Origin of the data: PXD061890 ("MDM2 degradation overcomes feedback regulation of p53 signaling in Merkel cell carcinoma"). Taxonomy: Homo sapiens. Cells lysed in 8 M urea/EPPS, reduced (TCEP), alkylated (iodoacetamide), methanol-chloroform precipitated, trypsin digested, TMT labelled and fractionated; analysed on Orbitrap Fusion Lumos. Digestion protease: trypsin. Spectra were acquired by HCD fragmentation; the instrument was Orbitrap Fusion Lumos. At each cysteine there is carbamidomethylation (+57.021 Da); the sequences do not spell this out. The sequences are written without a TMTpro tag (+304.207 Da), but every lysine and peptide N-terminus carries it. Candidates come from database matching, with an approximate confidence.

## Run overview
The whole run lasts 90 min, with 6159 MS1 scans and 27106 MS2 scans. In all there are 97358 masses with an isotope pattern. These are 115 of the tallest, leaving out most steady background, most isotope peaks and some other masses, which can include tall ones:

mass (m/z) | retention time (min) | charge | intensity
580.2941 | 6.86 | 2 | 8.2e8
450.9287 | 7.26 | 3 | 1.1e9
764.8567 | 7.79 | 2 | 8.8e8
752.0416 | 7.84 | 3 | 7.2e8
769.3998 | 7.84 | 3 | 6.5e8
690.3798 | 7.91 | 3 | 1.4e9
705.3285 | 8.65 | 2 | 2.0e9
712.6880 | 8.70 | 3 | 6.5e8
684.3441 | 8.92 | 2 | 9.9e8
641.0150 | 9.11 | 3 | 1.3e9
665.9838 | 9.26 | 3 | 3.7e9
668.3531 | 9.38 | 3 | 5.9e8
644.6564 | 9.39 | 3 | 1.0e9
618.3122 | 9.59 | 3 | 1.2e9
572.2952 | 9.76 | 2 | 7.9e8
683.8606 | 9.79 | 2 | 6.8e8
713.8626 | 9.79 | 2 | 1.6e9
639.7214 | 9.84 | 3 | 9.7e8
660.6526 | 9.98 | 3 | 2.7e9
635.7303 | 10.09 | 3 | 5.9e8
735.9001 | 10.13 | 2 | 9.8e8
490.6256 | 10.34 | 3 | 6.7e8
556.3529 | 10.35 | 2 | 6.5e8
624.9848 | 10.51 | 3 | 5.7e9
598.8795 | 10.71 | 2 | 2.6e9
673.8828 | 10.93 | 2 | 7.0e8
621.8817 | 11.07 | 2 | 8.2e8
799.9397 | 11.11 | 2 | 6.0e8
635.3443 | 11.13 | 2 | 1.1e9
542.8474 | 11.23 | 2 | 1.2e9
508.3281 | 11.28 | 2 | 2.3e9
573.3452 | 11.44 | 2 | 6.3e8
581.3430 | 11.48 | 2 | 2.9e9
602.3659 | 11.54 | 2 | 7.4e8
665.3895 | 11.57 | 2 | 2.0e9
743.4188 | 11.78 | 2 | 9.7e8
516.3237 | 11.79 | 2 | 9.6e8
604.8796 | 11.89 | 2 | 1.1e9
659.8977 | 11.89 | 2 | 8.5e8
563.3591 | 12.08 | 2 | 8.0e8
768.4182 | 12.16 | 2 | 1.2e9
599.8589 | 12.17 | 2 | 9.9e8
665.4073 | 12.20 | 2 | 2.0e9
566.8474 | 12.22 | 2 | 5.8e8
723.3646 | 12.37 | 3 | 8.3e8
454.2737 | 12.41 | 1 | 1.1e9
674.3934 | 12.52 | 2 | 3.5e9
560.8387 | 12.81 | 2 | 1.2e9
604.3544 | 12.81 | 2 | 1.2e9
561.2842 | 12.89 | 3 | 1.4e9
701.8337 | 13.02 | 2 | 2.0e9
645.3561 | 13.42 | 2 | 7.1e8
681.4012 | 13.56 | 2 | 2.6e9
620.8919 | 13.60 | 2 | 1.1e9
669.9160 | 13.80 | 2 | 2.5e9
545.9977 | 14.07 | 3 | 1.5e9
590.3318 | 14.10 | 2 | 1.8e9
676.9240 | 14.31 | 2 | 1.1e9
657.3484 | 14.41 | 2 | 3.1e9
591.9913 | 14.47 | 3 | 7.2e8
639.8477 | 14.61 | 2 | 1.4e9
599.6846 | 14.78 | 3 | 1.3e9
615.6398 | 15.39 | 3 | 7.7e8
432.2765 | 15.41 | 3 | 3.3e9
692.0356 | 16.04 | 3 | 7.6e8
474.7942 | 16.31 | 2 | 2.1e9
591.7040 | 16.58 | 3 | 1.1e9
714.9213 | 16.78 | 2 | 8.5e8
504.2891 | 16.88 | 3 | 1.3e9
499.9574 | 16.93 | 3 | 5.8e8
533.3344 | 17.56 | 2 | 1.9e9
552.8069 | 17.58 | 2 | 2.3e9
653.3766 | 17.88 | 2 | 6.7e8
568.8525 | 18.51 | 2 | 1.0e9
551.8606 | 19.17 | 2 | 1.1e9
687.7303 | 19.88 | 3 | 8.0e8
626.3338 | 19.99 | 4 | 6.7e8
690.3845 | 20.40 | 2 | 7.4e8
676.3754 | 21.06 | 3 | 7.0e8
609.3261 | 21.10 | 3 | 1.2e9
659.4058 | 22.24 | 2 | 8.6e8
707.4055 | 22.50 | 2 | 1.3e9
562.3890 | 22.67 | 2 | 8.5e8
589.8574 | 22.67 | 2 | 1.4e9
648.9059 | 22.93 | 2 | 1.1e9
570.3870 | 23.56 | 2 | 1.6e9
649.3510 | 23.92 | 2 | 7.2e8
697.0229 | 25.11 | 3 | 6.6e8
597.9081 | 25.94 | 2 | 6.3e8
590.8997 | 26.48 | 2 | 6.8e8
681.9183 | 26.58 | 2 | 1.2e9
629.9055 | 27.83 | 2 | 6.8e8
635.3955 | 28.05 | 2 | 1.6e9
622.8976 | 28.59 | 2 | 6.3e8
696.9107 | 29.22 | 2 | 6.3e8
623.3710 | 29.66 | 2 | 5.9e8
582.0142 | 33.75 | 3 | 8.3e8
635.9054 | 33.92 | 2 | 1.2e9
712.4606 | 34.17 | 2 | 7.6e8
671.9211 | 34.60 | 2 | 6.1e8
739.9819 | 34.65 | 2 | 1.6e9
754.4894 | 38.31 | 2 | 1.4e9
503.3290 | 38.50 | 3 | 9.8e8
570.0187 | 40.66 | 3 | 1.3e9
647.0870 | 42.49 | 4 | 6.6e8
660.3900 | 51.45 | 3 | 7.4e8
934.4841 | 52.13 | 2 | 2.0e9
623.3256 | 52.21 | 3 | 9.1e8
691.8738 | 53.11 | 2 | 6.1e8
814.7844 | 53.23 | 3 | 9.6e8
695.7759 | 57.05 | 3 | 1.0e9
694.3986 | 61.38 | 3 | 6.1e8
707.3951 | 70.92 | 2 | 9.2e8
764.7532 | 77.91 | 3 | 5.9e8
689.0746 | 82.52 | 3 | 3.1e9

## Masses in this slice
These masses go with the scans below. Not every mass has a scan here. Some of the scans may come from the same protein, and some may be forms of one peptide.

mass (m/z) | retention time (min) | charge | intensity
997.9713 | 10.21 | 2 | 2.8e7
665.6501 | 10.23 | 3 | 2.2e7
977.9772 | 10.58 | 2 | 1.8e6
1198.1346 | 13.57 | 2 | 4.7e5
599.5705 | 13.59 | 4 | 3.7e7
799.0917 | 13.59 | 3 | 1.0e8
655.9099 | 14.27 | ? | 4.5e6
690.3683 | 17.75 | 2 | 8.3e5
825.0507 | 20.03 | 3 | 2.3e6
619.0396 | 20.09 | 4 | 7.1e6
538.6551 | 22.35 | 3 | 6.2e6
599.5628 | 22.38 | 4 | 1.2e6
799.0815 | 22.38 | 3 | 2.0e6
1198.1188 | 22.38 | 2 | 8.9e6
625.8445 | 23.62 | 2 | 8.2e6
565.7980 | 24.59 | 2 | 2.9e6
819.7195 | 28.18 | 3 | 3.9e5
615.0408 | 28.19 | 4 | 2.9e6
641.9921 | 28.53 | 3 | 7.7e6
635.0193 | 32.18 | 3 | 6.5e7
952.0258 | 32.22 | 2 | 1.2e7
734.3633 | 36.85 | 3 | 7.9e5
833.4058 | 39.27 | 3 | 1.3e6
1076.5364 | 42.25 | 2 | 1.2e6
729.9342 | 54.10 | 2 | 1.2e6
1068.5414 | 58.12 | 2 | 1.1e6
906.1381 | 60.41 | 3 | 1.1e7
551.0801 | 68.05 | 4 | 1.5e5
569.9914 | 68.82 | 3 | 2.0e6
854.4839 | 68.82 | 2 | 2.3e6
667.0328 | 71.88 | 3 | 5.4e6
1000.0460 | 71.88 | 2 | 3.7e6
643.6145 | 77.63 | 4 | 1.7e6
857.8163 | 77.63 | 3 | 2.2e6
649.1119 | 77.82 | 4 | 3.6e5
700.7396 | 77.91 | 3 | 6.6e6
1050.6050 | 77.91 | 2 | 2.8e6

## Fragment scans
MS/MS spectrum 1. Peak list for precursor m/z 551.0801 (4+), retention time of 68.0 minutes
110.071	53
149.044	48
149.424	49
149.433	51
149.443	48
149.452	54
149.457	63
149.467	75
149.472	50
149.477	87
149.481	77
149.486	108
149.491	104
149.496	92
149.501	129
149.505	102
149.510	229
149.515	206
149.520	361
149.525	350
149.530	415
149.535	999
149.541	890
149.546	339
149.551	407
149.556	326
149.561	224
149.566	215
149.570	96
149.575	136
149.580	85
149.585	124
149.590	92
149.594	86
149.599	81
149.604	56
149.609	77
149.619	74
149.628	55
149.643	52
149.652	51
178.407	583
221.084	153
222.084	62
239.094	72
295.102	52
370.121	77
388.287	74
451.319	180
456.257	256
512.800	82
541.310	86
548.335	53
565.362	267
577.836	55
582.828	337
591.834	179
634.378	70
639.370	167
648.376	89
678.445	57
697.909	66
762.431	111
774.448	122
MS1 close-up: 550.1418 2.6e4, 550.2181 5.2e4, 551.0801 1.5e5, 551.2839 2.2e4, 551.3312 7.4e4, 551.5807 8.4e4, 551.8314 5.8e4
Explained peaks:
582.828: b8-H2O^2
565.362: y2
456.257: b5^2
451.319: y1
591.834: b8^2
639.370: b9-H2O^2
774.448: b4
762.431: b11^2
648.376: b9^2
541.310: b7^2
512.800: b6^2
697.909: b10^2
678.445: y3
548.335: y2-NH3
110.071: immonium H
Rank 1: CLPVHIGTLVELNK (99%)

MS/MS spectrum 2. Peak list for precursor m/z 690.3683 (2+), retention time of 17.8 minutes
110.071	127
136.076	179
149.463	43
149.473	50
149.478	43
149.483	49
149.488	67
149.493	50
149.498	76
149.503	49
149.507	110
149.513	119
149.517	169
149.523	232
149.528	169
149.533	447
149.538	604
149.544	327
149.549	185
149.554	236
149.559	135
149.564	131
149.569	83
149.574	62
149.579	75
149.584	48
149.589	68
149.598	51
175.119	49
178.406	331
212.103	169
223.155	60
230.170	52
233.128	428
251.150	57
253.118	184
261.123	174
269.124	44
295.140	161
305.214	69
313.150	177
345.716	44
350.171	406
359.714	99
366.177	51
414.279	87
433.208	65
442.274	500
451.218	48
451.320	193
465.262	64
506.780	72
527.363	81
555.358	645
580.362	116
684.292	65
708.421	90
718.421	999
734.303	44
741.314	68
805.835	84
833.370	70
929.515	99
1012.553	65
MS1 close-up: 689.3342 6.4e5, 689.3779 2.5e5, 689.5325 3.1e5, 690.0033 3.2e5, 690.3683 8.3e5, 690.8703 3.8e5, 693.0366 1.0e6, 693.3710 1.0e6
Explained peaks:
718.421: b3
555.358: b2
442.274: b1
350.171: y3
253.118: y2
136.076: immonium Y
313.150: int. PNT
295.140: int. PNT-H2O
110.071: immonium H
929.515: b5
414.279: a1
527.363: a2
506.780: b6-H2O^2
305.214: intact tag
433.208: y4-H2O
1012.553: b6-H2O
465.262: b5^2
451.218: y4
Rank 1: HLYPNTPYA (99%)

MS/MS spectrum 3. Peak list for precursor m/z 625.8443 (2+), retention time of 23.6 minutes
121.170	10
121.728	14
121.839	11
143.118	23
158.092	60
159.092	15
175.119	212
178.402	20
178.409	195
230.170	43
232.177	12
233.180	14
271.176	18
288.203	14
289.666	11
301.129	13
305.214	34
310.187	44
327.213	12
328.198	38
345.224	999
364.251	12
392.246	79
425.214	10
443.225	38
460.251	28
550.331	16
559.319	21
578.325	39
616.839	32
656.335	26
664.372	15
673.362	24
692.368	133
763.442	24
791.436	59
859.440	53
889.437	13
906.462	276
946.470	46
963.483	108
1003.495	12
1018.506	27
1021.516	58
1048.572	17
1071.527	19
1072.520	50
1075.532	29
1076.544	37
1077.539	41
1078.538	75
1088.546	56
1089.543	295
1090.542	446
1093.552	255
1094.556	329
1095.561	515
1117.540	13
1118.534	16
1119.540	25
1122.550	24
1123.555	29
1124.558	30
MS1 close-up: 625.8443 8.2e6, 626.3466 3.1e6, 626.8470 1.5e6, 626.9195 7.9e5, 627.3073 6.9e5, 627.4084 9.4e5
Explained peaks:
345.224: y3
906.462: b5
175.119: y1
692.368: b3
963.483: b6
392.246: b1
158.092: y1-NH3
791.436: b4
859.440: y7
578.325: b2
443.225: y4-NH3
328.198: y3-NH3
305.214: intact tag
616.839: p-H2O^2
460.251: y4
656.335: y6-NH3
763.442: a4
673.362: y6
559.319: y5
271.176: y2-NH3
550.331: a2
159.092: immonium W
664.372: a3
288.203: y2
889.437: b5-NH3
301.129: int. WN
327.213: y3-H2O
364.251: a1
Rank 1: SWNVDGLR (99%)

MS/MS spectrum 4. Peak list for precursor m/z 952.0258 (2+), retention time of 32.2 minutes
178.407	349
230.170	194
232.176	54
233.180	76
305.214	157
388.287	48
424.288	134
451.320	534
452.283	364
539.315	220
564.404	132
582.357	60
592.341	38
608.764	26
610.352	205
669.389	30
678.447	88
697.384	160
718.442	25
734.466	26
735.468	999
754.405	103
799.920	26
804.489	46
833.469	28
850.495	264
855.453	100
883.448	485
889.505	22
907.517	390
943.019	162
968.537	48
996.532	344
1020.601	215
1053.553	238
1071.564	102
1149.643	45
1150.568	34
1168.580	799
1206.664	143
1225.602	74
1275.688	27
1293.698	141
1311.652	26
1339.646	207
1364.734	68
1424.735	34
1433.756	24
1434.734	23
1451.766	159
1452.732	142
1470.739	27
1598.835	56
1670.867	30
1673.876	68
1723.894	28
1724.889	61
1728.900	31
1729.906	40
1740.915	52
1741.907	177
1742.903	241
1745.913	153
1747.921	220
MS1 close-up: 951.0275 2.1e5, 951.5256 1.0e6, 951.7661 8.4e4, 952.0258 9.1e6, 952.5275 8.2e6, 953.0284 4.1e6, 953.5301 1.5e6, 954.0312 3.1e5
Explained peaks:
735.468: y4
1168.580: b9
451.320: y1
883.448: b6
907.517: y6
452.283: b1
996.532: b7
850.495: y5
1053.553: b8
539.315: b2
1020.601: y7
1339.646: b11
610.352: b3
943.019: p-H2O^2
697.384: b4
1451.766: y12
305.214: intact tag
1206.664: y9
1452.732: b12
1293.698: y10
424.288: a1
564.404: y2
754.405: b5
855.453: a6
678.447: y3
1225.602: b10
1364.734: y11
582.357: a3
968.537: a7
1149.643: y8
592.341: b3-H2O
1424.735: a12
1150.568: b9-H2O
669.389: a4
833.469: y5-NH3
1275.688: y10-H2O
1311.652: a11
718.442: y4-NH3
1433.756: y12-H2O
Rank 1: FSASGELGN[+0.9840]GNIK (99%)

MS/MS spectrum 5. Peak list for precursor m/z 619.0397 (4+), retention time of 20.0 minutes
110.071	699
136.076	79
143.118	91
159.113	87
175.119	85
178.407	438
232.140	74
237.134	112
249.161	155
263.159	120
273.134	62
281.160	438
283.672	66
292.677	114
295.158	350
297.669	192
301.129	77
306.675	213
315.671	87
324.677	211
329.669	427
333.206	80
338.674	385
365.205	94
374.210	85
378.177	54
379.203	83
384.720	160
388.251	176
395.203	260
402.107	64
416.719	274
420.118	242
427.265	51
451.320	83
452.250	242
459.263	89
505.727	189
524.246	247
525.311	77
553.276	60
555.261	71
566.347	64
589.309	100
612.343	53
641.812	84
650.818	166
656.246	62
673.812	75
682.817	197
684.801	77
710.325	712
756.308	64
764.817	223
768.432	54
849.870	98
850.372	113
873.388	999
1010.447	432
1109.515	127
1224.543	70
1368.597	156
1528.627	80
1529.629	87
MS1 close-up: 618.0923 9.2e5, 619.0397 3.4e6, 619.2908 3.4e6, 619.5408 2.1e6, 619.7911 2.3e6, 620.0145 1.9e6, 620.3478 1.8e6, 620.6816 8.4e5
Explained peaks:
873.388: y6
710.325: y5
110.071: immonium H
1010.447: y7
329.669: b3-H2O^2
338.674: b3^2
295.158: b2^2
416.719: b5^2
395.203: y3
524.246: y4
452.250: b1
420.118: int. CGSD
764.817: y12^2
682.817: b10^2
505.727: y7^2
1368.597: y11
1109.515: y8
850.372: y14^2 M+1
237.134: int. VH
589.309: b2
849.870: y14^2
1529.629: y12 M+1
175.119: y1
379.203: b4-H2O^2
1528.627: y12
136.076: immonium Y
301.129: int. HY
684.801: y11^2
525.311: b2-CH4SO
673.812: b10-H2O^2
232.140: y2
555.261: y8^2
1224.543: y9
756.308: y12-NH3^2
273.134: int. HY-CO
553.276: b7^2
768.432: b5-CH4SO
378.177: y3-NH3
612.343: b3-CH4SO
Rank 1: M[+15.9949]HSVGICGSDVHYWEYGR (99%)

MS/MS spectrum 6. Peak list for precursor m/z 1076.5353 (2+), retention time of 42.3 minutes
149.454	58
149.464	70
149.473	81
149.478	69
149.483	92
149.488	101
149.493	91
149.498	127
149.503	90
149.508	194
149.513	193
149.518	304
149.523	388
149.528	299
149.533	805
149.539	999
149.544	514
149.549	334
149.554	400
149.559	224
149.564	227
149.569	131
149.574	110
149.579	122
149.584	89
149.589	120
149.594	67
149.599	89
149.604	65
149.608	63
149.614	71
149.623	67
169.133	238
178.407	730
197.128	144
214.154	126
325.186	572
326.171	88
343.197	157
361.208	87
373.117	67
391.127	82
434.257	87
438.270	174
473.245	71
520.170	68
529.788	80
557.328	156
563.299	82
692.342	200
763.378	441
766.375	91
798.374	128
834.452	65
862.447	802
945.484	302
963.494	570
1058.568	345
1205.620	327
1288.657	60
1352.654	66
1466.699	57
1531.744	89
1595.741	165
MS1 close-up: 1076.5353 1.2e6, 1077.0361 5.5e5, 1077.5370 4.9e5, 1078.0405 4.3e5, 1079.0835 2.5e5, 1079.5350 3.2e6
Explained peaks:
862.447: b5
325.186: int. PVQ
963.494: b6
763.378: b4
1058.568: b7-H2O
1205.620: b8
945.484: b6-H2O
692.342: b3
438.270: int. PVQL
1595.741: b11
343.197: y3-H2O
557.328: y5
1531.744: b11-CH4SO
326.171: int. EPV
434.257: b1
361.208: y3
563.299: b2
391.127: int. EM[+15.9949]N
520.170: int. EM[+15.9949]NE
373.117: int. EM[+15.9949]N-H2O
1352.654: b9
834.452: a5
1288.657: b9-CH4SO
1466.699: b10
Rank 1: EEEAVTIEM[+15.9949]NEPVQLT (99%)

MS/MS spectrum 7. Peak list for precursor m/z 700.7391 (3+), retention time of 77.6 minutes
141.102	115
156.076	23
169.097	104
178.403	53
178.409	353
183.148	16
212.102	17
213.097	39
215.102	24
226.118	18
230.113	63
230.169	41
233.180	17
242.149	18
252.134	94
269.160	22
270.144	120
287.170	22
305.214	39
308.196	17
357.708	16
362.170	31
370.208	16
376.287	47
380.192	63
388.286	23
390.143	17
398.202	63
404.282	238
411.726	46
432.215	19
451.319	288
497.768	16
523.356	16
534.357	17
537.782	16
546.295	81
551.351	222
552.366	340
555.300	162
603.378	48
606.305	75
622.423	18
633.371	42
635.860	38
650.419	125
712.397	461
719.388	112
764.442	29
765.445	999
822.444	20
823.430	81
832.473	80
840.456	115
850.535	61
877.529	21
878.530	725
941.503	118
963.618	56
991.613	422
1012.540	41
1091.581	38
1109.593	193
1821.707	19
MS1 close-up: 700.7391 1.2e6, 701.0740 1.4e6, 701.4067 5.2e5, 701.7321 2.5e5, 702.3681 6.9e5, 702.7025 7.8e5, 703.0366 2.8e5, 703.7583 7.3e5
Explained peaks:
765.445: b4
878.530: b5
712.397: y3
991.613: b6
552.366: y2
451.319: y1
404.282: b1
551.351: b2
1109.593: y7
555.300: y7^2
650.419: b3
270.144: int. PAT
941.503: y5
141.102: int. PA-CO
840.456: y4
169.097: int. PA
252.134: int. PAT-H2O
823.430: y4-NH3
546.295: y7-H2O^2
398.202: int. PATQ
230.113: int. TQ
850.535: a5
963.618: a6
376.287: a1
411.726: y4-H2O^2
1012.540: y6
305.214: intact tag
1091.581: y7-H2O
362.170: int. FVD
215.102: int. VD
822.444: y4-H2O
622.423: a3
390.143: int. TQC
212.102: int. TQ-H2O
534.357: y2-H2O
523.356: a2
497.768: y6-H2O^2
Rank 1: VFVDLLPATQCTK (99%)

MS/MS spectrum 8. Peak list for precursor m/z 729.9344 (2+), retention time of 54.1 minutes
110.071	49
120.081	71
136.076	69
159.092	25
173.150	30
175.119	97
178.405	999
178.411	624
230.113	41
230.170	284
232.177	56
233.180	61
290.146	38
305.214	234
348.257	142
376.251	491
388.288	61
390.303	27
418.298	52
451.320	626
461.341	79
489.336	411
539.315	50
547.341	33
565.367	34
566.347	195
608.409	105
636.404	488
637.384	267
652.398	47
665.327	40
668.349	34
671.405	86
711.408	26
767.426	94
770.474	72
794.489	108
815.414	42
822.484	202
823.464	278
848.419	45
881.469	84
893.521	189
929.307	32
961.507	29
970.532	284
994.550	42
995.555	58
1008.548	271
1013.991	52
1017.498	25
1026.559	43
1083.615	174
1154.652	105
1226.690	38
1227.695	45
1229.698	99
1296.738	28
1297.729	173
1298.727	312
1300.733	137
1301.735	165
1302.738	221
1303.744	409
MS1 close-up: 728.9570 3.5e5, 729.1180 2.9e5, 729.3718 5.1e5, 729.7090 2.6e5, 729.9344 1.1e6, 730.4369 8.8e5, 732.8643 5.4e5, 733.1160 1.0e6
Explained peaks:
451.320: y1
376.251: b1
636.404: b3
489.336: b2
970.532: y5
823.464: y4
1008.548: b6
637.384: y3
305.214: intact tag
822.484: b4
566.347: y2
893.521: b5
1083.615: y6
348.257: a1
794.489: a4
608.409: a3
461.341: a2
120.081: immonium F
159.092: immonium W
Rank 1: ALFWADK (99%)

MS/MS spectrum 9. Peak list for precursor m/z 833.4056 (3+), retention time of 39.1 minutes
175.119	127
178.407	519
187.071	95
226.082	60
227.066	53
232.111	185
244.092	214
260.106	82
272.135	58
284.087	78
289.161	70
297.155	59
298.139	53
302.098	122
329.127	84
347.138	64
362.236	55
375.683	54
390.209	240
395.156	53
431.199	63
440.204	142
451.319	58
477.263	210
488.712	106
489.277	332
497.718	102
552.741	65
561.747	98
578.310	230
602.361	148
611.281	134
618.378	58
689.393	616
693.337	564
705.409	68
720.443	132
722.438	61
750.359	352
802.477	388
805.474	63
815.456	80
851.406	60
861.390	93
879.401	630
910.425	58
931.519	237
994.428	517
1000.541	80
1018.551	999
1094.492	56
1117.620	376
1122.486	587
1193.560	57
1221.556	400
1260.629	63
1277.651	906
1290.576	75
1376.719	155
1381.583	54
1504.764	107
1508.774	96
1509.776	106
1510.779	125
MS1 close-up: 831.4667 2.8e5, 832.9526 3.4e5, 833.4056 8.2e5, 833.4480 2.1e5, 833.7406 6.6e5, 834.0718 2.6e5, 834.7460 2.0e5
Explained peaks:
1018.551: y9
1277.651: y11
879.401: b6
689.393: y6
1122.486: b8
693.337: b4
994.428: b7
1221.556: b9
802.477: y7
1117.620: y10
750.359: b5
489.277: y4
390.209: y3
931.519: y8
578.310: b3
244.092: int. DQ
477.263: b2
232.111: int. VC-CO
1376.719: y12
602.361: y5
175.119: y1
302.098: int. DGE
1504.764: y13
187.071: int. GE
861.390: b6-H2O
329.127: int. CVS-H2O
260.106: int. VC
1000.541: y9-H2O
284.087: int. DGE-H2O
289.161: y2
347.138: int. CVS
1260.629: y11-NH3
851.406: a6
272.135: y2-NH3
1193.560: a9
1094.492: a8
362.236: b1
1381.583: b10
Rank 1: GDTDGEDQVCVSEISIVTNR (99%)

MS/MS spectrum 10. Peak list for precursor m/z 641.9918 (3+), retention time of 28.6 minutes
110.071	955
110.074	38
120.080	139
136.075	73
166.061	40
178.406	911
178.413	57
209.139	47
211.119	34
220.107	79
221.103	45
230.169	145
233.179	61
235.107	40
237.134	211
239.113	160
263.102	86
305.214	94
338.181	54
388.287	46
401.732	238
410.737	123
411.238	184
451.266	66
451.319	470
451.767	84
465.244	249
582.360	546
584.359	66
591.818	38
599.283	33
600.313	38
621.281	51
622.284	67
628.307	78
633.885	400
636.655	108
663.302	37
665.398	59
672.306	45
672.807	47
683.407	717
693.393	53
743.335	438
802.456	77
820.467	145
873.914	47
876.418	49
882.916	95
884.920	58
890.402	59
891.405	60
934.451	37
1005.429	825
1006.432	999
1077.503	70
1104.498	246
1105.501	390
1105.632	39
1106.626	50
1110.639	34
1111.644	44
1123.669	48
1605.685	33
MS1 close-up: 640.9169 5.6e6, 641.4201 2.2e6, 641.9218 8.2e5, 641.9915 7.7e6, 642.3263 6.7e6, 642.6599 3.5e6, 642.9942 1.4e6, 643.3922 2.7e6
Explained peaks:
1006.432: b5 M+1
110.071: immonium H
1005.429: b5
683.407: y3
582.360: y2
451.319: y1
743.335: b3
465.244: b1
1104.498: b6
401.732: y4-H2O^2
237.134: int. VH
239.113: int. HT
820.467: y4
120.080: immonium F
410.737: y4^2
305.214: intact tag
263.102: int. DF
628.307: b2
802.456: y4-H2O
136.075: immonium Y
451.266: y5-H2O^2
891.405: b4 M+1
665.398: y3-H2O
890.402: b4
338.181: int. VHT
621.281: b7^2
209.139: int. VH-CO
221.103: int. HT-H2O
235.107: int. DF-CO
600.313: a2
211.119: int. HT-CO
Rank 1: CYDFDVHTMK (99%)

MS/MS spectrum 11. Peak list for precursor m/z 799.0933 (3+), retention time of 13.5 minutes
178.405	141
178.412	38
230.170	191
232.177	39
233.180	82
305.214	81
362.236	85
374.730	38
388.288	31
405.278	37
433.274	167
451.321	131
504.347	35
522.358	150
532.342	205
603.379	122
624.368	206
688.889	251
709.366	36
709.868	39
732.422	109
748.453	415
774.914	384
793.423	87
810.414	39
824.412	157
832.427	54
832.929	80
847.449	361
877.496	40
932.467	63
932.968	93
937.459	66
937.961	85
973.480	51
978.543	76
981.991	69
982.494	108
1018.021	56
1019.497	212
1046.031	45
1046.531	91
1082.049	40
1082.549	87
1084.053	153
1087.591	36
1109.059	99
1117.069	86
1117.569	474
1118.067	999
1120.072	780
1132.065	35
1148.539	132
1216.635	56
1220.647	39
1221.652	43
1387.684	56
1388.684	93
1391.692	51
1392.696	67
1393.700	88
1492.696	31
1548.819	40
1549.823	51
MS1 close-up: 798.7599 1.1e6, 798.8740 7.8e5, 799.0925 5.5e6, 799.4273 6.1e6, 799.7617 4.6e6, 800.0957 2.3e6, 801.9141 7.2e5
Explained peaks:
748.453: y4
774.914: y11^2
847.449: b6
688.889: y9^2
1019.497: b8
624.368: y8^2
532.342: b3
433.274: b2
824.412: b13^2
522.358: y2
1148.539: b9
451.321: y1
603.379: b4
732.422: b5
932.968: y14^2 M+1
793.423: p-NH3^3
362.236: b1
937.961: b15^2 M+1
305.214: intact tag
832.929: y12^2 M+1
978.543: y6
937.459: b15^2
932.467: y14^2
832.427: y12^2
1549.823: y11 M+1
973.480: y15-NH3^2
877.496: y5
1548.819: y11
709.868: b11^2 M+1
374.730: y4^2
405.278: a2
709.366: b11^2
504.347: a3
Rank 1: GAVAEDGDELRTEPEAK (99%)

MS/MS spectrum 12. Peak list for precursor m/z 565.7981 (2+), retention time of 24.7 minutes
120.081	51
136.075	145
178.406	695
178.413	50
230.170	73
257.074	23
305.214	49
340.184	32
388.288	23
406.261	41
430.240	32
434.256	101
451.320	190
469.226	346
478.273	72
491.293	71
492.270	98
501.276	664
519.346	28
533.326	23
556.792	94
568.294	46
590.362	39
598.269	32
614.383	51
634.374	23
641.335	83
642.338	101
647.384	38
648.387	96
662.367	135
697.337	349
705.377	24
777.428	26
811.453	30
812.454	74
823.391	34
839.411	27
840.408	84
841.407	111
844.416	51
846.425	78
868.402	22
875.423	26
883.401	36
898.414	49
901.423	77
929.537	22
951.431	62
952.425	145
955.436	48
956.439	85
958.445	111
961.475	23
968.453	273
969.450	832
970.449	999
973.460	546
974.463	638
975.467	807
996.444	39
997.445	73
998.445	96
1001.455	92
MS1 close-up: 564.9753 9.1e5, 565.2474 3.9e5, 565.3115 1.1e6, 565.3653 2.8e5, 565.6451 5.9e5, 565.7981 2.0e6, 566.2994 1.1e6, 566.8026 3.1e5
Explained peaks: no assignments
Rank 1: none found

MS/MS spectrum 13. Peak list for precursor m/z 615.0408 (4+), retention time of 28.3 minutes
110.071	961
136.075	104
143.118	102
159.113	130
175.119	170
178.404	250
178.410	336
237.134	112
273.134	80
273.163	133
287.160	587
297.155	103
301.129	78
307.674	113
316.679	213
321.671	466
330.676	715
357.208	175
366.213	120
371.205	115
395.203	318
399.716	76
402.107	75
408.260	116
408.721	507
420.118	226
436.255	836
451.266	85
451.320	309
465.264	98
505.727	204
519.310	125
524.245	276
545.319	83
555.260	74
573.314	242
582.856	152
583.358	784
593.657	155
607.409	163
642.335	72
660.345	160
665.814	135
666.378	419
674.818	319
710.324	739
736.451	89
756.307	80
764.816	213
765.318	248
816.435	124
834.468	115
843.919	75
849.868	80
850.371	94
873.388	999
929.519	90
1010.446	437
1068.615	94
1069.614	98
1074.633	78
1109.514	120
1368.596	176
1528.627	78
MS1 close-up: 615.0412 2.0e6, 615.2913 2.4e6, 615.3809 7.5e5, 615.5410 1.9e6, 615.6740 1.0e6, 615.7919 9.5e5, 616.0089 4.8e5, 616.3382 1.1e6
Relative to scan 5, the neutral mass is about 16.00 Da lighter. Shared peaks include that scan's y7, y7^2, y8, y8^2, y11, y12, y12^2 and y14^2. Moved by the same mass, divided by the ion's charge: scan 5's b1 to 436.255, b2 to 573.314, b2^2 to 287.160, b3^2 to 330.676, b5^2 to 408.721.
Explained peaks:
873.388: y6
110.071: immonium H
436.255: b1
710.324: y5
330.676: b3^2
287.160: b2^2
408.721: b5^2
321.671: b3-H2O^2
1010.446: y7
674.818: b10^2
395.203: y3
524.245: y4
765.318: y12^2 M+1
573.314: b2
420.118: int. CGSD
764.816: y12^2
505.727: y7^2
1368.596: y11
175.119: y1
660.345: b3
665.814: b10-H2O^2
816.435: b5
1109.514: y8
408.260: a1
371.205: b4-H2O^2
237.134: int. VH
136.075: immonium Y
465.264: b6^2
850.371: y14^2 M+1
929.519: b6
545.319: a2
756.307: y12-NH3^2
849.868: y14^2
273.134: int. HY-CO
301.129: int. HY
1528.627: y12
399.716: b5-H2O^2
555.260: y8^2
642.335: b3-H2O
Rank 1: MHSVGICGSDVHYWEYGR (99%)

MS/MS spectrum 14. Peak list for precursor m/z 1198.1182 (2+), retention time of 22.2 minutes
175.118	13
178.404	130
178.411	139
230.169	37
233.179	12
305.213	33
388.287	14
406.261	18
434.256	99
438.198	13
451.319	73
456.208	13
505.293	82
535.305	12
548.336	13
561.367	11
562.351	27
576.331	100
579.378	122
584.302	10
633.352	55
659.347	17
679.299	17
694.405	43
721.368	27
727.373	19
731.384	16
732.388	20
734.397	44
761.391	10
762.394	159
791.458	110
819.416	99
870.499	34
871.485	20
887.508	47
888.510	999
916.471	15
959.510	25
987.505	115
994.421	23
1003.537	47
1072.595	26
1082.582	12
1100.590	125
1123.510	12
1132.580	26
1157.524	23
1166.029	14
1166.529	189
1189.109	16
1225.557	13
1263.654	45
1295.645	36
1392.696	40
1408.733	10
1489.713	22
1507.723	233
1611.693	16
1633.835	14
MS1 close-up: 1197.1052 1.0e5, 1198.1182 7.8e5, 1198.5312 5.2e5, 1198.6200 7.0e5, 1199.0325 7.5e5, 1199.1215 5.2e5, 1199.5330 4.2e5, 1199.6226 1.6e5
Explained peaks:
888.510: y5
1507.723: b12
762.394: b5
1100.590: b9
579.378: y2
987.505: b8
791.458: y4
576.331: b3
434.256: b1
819.416: b6
505.293: b2
451.319: y1
633.352: b4
1003.537: y6
1263.654: b10
734.397: a5
694.405: y3
1392.696: b11
1295.645: y8
870.499: y5-H2O
305.213: intact tag
562.351: y2-NH3
1132.580: y7
1072.595: a9
959.510: a8
1489.713: b12-H2O
871.485: y5-NH3
406.261: a1
731.384: y10-H2O^2
1189.109: p-H2O^2
916.471: b7
1633.835: y12
548.336: a3
438.198: int. PPDQ
1082.582: b9-H2O
561.367: y2-H2O
1408.733: y9
Rank 1: EAAGEGPALYEDPPDQK (99%)

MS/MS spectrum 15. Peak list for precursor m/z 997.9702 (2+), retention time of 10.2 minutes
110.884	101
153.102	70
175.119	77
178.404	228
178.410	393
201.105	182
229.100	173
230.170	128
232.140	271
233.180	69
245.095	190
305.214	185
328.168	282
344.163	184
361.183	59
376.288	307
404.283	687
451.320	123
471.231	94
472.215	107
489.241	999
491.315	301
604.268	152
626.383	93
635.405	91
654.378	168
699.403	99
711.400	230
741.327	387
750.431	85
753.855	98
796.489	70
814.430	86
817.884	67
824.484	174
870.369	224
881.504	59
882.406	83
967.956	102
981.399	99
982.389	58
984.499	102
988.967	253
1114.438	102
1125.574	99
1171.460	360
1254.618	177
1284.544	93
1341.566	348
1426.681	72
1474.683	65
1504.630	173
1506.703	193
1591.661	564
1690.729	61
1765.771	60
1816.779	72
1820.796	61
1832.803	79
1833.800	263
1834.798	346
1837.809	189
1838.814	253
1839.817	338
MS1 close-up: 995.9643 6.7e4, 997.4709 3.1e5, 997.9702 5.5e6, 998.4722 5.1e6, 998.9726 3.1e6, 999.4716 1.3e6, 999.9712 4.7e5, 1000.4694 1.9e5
Explained peaks:
489.241: y4
404.283: b1
1591.661: y14
741.327: y6
1171.460: y10
1341.566: y12
376.288: a1
491.315: b2
232.140: y2
988.967: p-H2O^2
711.400: b4
870.369: y7
1506.703: b11
305.214: intact tag
1254.618: b9
824.484: b5
1504.630: y13
654.378: b3
604.268: y5
472.215: y4-NH3
1114.438: y9
981.399: y8-H2O
1125.574: b8
753.855: b11^2
471.231: y4-H2O
1284.544: y11
626.383: a3
882.406: b13^2
175.119: y1
796.489: a5
817.884: b12^2
361.183: y3
881.504: b6
982.389: y8-NH3
Rank 1: VSYGIGDEEHDQEGR (99%)

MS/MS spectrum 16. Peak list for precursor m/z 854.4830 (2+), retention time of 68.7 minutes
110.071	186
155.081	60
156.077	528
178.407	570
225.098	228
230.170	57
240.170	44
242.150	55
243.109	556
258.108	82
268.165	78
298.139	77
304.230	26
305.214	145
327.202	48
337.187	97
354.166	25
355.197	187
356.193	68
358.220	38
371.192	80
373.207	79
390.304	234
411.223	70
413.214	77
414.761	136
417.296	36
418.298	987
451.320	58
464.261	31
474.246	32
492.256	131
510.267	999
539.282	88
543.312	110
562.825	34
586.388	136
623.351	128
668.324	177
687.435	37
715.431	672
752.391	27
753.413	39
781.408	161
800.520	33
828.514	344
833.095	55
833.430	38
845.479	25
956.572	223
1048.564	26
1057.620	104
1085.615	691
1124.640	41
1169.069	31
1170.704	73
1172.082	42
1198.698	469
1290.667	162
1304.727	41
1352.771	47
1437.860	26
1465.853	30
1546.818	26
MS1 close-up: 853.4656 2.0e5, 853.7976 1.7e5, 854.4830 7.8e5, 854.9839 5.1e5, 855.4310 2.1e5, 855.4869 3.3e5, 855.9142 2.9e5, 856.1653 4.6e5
Explained peaks:
510.267: y5
418.298: b1
1085.615: b7
715.431: b4
243.109: y2
156.077: y1
1198.698: b8
828.514: b5
390.304: a1
225.098: y2-H2O
956.572: b6
355.197: int. PGLS
110.071: immonium H
668.324: int. PAELQE
1290.667: y12
305.214: intact tag
586.388: b3
492.256: y5-H2O
623.351: y6
1057.620: a7
539.282: int. PAELQ
258.108: int. QE
371.192: int. ELQ
268.165: int. LPG
298.139: int. PAE
413.214: y4
1170.704: a8
411.223: int. PAEL
356.193: y3
155.081: int. PG
242.150: int. LQ
1352.771: b10
687.435: a4
800.520: a5
1465.853: b11
752.391: y7
1437.860: a11
845.479: p-H2O^2
Rank 1: LPAELQELPGLSH (99%)

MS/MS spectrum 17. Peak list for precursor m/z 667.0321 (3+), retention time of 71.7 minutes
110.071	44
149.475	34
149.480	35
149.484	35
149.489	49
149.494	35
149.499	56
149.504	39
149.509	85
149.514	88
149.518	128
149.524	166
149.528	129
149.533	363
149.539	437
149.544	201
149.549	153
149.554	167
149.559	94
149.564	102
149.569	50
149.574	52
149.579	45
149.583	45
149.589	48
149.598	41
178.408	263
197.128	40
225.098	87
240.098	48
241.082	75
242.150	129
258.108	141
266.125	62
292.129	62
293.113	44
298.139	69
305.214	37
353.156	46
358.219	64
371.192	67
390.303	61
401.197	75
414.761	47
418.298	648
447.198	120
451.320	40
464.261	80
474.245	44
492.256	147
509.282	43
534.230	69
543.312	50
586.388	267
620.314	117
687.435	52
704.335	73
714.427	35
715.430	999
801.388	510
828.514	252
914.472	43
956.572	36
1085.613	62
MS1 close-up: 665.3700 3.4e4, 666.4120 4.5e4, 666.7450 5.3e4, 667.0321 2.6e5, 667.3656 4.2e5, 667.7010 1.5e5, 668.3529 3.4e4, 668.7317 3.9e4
Compared with scan 16, this peptide measures about 291.12 Da heavier. Shared peaks include scan 16's b1, b3, b4, b5, b6 and b7. Moved by the same mass: scan 16's y1 to 447.198 (y3 here), y2 to 534.230 (y4 here), y4 to 704.335 (y6 here), y5 to 801.388 (y7 here), y6 to 914.472 (y8 here).
Explained peaks:
715.430: b4
418.298: b1
801.388: y7
586.388: b3
828.514: b5
492.256: int. PGLSH
258.108: int. QE
242.150: int. LQ
447.198: y3
620.314: int. PGLSHQ
225.098: int. SH
401.197: y7^2
704.335: y6
298.139: int. PAE
534.230: y4
371.192: int. ELQ
266.125: int. HQ
1085.613: b7
292.129: y2-H2O
390.303: a1
687.435: a4
240.098: int. QE-H2O
353.156: int. SHQ
293.113: y2-NH3
110.071: immonium H
914.472: y8
305.214: intact tag
956.572: b6
Rank 1: LPAELQELPGLSHQY (99%)

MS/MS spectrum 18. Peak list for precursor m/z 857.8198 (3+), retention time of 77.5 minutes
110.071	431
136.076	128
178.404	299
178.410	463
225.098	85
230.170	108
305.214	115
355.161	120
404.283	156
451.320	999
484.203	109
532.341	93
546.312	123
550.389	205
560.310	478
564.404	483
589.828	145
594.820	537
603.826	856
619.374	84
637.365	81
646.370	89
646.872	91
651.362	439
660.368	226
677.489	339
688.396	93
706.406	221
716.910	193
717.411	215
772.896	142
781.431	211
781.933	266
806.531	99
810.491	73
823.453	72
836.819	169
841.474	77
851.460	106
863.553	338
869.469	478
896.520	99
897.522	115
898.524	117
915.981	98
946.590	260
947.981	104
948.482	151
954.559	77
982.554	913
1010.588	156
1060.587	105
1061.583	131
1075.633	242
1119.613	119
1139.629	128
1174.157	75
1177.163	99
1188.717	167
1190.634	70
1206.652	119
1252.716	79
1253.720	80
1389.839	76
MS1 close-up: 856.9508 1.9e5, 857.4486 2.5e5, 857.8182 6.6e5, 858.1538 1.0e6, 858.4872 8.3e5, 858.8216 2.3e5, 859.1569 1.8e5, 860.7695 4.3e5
Explained peaks:
451.320: y1
982.554: b6
603.826: b8^2
594.820: b8-H2O^2
564.404: y2
560.310: b7^2
869.469: b5
651.362: b9-H2O^2
110.071: immonium H
677.489: y3
863.553: y5
781.933: b11^2 M+1
946.590: y6-CH4SO
1075.633: y7-CH4SO
660.368: b9^2
706.406: b4
717.411: b10^2 M+1
781.431: b11^2
716.910: b10^2
1188.717: y8-CH4SO
404.283: b1
1010.588: y6
948.482: b14^2 M+1
136.076: immonium Y
1139.629: y7
1206.652: b8
1119.613: b7
305.214: intact tag
851.460: b5-H2O
947.981: b14^2
806.531: y4
532.341: b2
688.396: b4-H2O
225.098: int. HS
619.374: b3
1253.720: y8 M+1
1252.716: y8
841.474: a5
954.559: a6
Rank 1: VQSSYLHSLLEM[+15.9949]GELLK (99%)

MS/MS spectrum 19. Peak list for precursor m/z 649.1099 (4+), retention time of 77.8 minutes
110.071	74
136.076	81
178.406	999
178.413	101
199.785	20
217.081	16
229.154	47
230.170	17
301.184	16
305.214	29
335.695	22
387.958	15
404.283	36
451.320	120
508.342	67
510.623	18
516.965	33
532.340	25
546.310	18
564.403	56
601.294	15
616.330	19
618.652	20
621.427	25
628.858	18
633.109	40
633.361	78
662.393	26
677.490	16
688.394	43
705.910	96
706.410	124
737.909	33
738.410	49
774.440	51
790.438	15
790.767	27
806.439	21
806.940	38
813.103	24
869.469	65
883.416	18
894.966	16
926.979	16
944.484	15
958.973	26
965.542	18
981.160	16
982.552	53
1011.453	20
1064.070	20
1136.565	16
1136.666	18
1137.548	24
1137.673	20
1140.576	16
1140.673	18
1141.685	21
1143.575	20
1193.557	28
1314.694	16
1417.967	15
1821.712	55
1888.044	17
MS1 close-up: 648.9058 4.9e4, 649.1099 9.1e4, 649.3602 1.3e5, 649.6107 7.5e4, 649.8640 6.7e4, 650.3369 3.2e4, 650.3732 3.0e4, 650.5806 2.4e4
Relative to scan 18, the neutral mass is about 21.97 Da heavier. The peaks in common include that scan's b1, b2, b4, b5, b6, y1, y2 and y3. Shifted by that mass, divided by the ion's charge: scan 18's b14^2 to 958.973.
Explained peaks:
706.410: b4
451.320: y1
705.910: y10-CH4SO^2
136.076: immonium Y
633.361: p-CH4SO^4 M+1
110.071: immonium H
869.469: b5
564.403: y2
982.552: b6
774.440: y11-CH4SO^2
738.410: y10^2 M+1
688.394: b4-H2O
633.109: p-CH4SO^4
806.940: y11^2 M+1
404.283: b1
737.909: y10^2
305.214: intact tag
958.973: b14^2
532.340: b2
806.439: y11^2
677.490: y3
Rank 1: VQSSYLHSLLEM[+15.9949]GELLK with a sodium ion in place of a proton (+21.982 Da) (unlocalised) (90%)

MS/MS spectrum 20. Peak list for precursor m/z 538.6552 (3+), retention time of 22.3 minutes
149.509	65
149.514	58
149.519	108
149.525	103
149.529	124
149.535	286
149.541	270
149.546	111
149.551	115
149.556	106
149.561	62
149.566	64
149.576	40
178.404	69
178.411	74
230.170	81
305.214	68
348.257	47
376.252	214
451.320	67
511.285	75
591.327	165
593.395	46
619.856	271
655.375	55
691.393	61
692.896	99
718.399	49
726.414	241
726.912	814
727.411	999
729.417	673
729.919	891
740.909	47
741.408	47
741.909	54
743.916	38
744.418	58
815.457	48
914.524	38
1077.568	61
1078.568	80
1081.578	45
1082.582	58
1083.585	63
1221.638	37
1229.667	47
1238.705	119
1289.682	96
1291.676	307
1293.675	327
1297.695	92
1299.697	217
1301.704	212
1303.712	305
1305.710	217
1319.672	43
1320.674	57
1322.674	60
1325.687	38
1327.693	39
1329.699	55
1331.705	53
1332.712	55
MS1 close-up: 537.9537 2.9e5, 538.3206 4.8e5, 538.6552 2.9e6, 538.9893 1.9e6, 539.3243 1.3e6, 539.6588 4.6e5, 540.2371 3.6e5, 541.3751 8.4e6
Explained peaks:
619.856: y9^2
726.414: y4-H2O
376.252: b1
1238.705: y9
305.214: intact tag
451.320: y1
744.418: y4
815.457: y5
348.257: a1
593.395: y3
914.524: y6
Rank 1: APQVVAEAAK + a sodium ion in place of a proton (+21.982 Da) (site open) (40%)

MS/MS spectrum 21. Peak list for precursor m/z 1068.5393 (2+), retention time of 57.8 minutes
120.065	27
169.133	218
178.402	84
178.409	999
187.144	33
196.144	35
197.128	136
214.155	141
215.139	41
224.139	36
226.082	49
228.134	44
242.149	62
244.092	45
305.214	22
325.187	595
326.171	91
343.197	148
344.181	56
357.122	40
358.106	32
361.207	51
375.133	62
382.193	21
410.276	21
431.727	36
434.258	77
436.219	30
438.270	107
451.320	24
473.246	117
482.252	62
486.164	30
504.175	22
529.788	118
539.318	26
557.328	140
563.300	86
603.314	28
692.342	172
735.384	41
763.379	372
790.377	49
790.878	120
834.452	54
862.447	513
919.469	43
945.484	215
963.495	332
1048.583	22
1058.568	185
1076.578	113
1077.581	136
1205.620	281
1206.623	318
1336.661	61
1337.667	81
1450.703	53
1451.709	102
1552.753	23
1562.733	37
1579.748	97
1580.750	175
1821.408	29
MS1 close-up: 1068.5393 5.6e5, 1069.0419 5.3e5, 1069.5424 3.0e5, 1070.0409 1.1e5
Against scan 6, this peptide measures about 15.99 Da lighter. The peaks in common include scan 6's b2, b3, b4, b5, b6, b8, y3 and y5. Moved by the same mass: that scan's b9 to 1336.661, b10 to 1450.703, b11 to 1579.748.
Explained peaks:
325.187: int. PVQ
862.447: b5
763.379: b4
963.495: b6
1206.623: b8 M+1
1205.620: b8
169.133: int. PV-CO
945.484: b6-H2O
1058.568: b7-H2O
1580.750: b11 M+1
692.342: b3
343.197: y3-H2O
214.155: int. QL-CO
557.328: y5
1077.581: b7 M+1
197.128: int. PV
1076.578: b7
438.270: int. PVQL
1579.748: b11
326.171: int. EPV
563.300: b2
1337.667: b9 M+1
434.258: b1
375.133: int. EMN
242.149: int. QL
1336.661: b9
344.181: y3-NH3
834.452: a5
1450.703: b10
361.207: y3
226.082: int. NE-H2O
244.092: int. NE
228.134: int. VQ
735.384: a4
215.139: y2-H2O
357.122: int. EMN-H2O
1562.733: b11-NH3
120.065: y1
539.318: y5-H2O
504.175: int. EMNE
305.214: intact tag
1048.583: a7
Rank 1: EEEAVTIEMNEPVQLT (99%)

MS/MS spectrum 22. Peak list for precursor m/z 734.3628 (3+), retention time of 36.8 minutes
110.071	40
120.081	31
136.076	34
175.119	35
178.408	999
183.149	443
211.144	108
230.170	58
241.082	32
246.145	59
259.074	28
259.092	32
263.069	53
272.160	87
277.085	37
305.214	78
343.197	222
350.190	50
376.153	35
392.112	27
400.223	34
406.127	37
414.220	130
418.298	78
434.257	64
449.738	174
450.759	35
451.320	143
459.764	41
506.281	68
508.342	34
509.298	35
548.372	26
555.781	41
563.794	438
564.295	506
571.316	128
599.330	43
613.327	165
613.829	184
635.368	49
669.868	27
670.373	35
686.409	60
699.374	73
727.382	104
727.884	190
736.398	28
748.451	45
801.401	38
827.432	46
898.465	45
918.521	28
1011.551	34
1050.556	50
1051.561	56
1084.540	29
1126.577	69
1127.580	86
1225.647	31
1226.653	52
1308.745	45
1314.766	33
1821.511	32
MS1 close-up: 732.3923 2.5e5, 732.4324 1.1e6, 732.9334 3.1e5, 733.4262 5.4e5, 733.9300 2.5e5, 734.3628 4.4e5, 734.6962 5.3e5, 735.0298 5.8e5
Explained peaks:
564.295: b7^2 M+1
563.794: b7^2
343.197: y3
613.829: b8^2 M+1
449.738: b5^2
613.327: b8^2
414.220: b4^2
571.316: b2
727.382: b10^2
1127.580: b7 M+1
305.214: intact tag
699.374: b3
1126.577: b7
506.281: b6^2
434.257: b1
246.145: y2
350.190: b3^2
827.432: b4
898.465: b5
110.071: immonium H
406.127: int. M[+15.9949]EE
376.153: int. LDM[+15.9949]
670.373: b9^2 M+1
1011.551: b6
1225.647: b8
669.868: b9^2
392.112: int. DM[+15.9949]E
Rank 1: EHQQALDVLDM[+15.9949]EEPIN (99%)

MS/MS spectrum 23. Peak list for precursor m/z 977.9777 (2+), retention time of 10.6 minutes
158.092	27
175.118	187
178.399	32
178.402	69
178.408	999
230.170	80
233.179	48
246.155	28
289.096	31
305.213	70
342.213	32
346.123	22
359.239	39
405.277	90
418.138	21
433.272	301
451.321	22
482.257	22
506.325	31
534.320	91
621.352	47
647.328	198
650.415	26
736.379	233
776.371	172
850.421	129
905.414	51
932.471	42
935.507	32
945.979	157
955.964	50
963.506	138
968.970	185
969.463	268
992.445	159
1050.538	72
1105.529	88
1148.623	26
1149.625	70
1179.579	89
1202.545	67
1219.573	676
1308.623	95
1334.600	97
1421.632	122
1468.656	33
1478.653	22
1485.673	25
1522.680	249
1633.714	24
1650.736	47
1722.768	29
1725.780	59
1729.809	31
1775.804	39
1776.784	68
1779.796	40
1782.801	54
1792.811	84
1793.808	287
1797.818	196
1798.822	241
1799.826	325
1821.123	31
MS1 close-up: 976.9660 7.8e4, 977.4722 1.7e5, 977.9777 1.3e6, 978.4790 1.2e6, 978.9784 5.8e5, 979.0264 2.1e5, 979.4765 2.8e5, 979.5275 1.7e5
Explained peaks:
1219.573: y10
433.272: b1
969.463: p-NH3^2
1522.680: y13
736.379: b4
647.328: y5
175.118: y1
968.970: p-H2O^2
776.371: y6
992.445: y8
963.506: b6
850.421: b5
1421.632: y12
1334.600: y11
1308.623: b9
534.320: b2
405.277: a1
1179.579: b8
1105.529: y9
1050.538: b7
305.213: intact tag
1202.545: y10-NH3
905.414: y7
621.352: b3
359.239: y3
1468.656: b10
935.507: a6
342.213: y3-NH3
506.325: a2
289.096: int. CQ
246.155: y2
158.092: y1-NH3
346.123: int. SEE
418.138: int. ECQ
Rank 1: QTSDNLSEECQLAR (99%)

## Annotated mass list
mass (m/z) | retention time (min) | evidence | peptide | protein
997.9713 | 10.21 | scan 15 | VSYGIGDEEHDQEGR | APEX1
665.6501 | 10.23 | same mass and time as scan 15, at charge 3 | VSYGIGDEEHDQEGR | APEX1
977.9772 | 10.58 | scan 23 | QTSDNLSEECQLAR | AFTPH
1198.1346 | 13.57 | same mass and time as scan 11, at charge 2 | GAVAEDGDELRTEPEAK | APEX1
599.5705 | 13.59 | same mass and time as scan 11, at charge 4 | GAVAEDGDELRTEPEAK | APEX1
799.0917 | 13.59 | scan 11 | GAVAEDGDELRTEPEAK | APEX1
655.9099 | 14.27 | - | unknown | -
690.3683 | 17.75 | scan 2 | HLYPNTPYA | APEX1
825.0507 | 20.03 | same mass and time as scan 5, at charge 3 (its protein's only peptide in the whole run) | M[+15.9949]HSVGICGSDVHYWEYGR | SORD (rests on one peptide)
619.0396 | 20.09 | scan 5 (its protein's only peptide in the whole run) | M[+15.9949]HSVGICGSDVHYWEYGR | SORD (rests on one peptide)
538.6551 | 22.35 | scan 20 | APQVVAEAAK + a sodium ion in place of a proton (+21.982 Da) (site open) (only a guess) | DKC1, if the peptide is right
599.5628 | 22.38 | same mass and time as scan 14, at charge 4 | EAAGEGPALYEDPPDQK | APEX1
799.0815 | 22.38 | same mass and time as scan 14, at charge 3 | EAAGEGPALYEDPPDQK | APEX1
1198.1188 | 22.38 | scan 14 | EAAGEGPALYEDPPDQK | APEX1
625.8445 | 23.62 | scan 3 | SWNVDGLR | APEX1
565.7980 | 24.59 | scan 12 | unknown | -
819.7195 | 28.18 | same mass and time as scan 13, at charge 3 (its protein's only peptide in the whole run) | MHSVGICGSDVHYWEYGR | SORD (rests on one peptide)
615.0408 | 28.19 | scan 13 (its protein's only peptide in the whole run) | MHSVGICGSDVHYWEYGR | SORD (rests on one peptide)
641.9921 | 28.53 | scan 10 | CYDFDVHTMK | CDC16
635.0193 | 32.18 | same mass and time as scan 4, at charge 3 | FSASGELGN[+0.9840]GNIK | PCNA
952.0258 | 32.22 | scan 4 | FSASGELGN[+0.9840]GNIK | PCNA
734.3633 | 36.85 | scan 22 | EHQQALDVLDM[+15.9949]EEPIN | CDC16
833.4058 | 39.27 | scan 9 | GDTDGEDQVCVSEISIVTNR | AFTPH
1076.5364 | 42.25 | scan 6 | EEEAVTIEM[+15.9949]NEPVQLT | PCNA
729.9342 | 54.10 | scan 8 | ALFWADK | CDC16
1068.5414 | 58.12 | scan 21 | EEEAVTIEMNEPVQLT | PCNA
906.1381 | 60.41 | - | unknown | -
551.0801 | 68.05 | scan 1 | CLPVHIGTLVELNK | CDC16
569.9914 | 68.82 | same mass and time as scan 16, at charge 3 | LPAELQELPGLSH | APEX1
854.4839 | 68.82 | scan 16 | LPAELQELPGLSH | APEX1
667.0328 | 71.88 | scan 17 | LPAELQELPGLSHQY | APEX1
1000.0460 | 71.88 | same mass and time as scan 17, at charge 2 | LPAELQELPGLSHQY | APEX1
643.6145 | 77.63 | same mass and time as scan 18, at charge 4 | VQSSYLHSLLEM[+15.9949]GELLK | NAA25
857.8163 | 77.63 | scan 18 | VQSSYLHSLLEM[+15.9949]GELLK | NAA25
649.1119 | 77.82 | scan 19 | VQSSYLHSLLEM[+15.9949]GELLK with a sodium ion in place of a proton (+21.982 Da); the site is not settled | NAA25
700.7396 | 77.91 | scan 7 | VFVDLLPATQCTK | NAA25
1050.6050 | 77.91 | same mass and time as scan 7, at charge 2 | VFVDLLPATQCTK | NAA25

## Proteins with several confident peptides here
- Scans 1, 8, 10 and 22: 4 peptides of Cell division cycle protein 16 homolog (CDC16, Q13042). These scans cover residues 22-28, 85-100, 267-280 and 544-553 of its 620 residues.
- Scans 2, 3, 11, 14, 15, 16 and 17: 7 peptides of DNA repair nuclease/redox regulator APEX1 (APEX1, P27695). These scans cover residues 8-24, 36-52, 66-73, 104-118, 142-156 and 255-263 of its 318 residues.
- Scans 4, 6 and 21: 2 peptides of Proliferating cell nuclear antigen (PCNA, P12004). These scans cover residues 169-181 and 191-206 of its 261 residues.
- Scans 7, 18 and 19: 2 peptides of N-alpha-acetyltransferase 25, NatB auxiliary subunit (NAA25, Q14CX7). These scans cover residues 371-383 and 945-961 of its 972 residues.
- Scans 9 and 23: 2 peptides of Aftiphilin (AFTPH, Q6ULP2). These scans cover residues 289-308 and 502-515 of its 936 residues.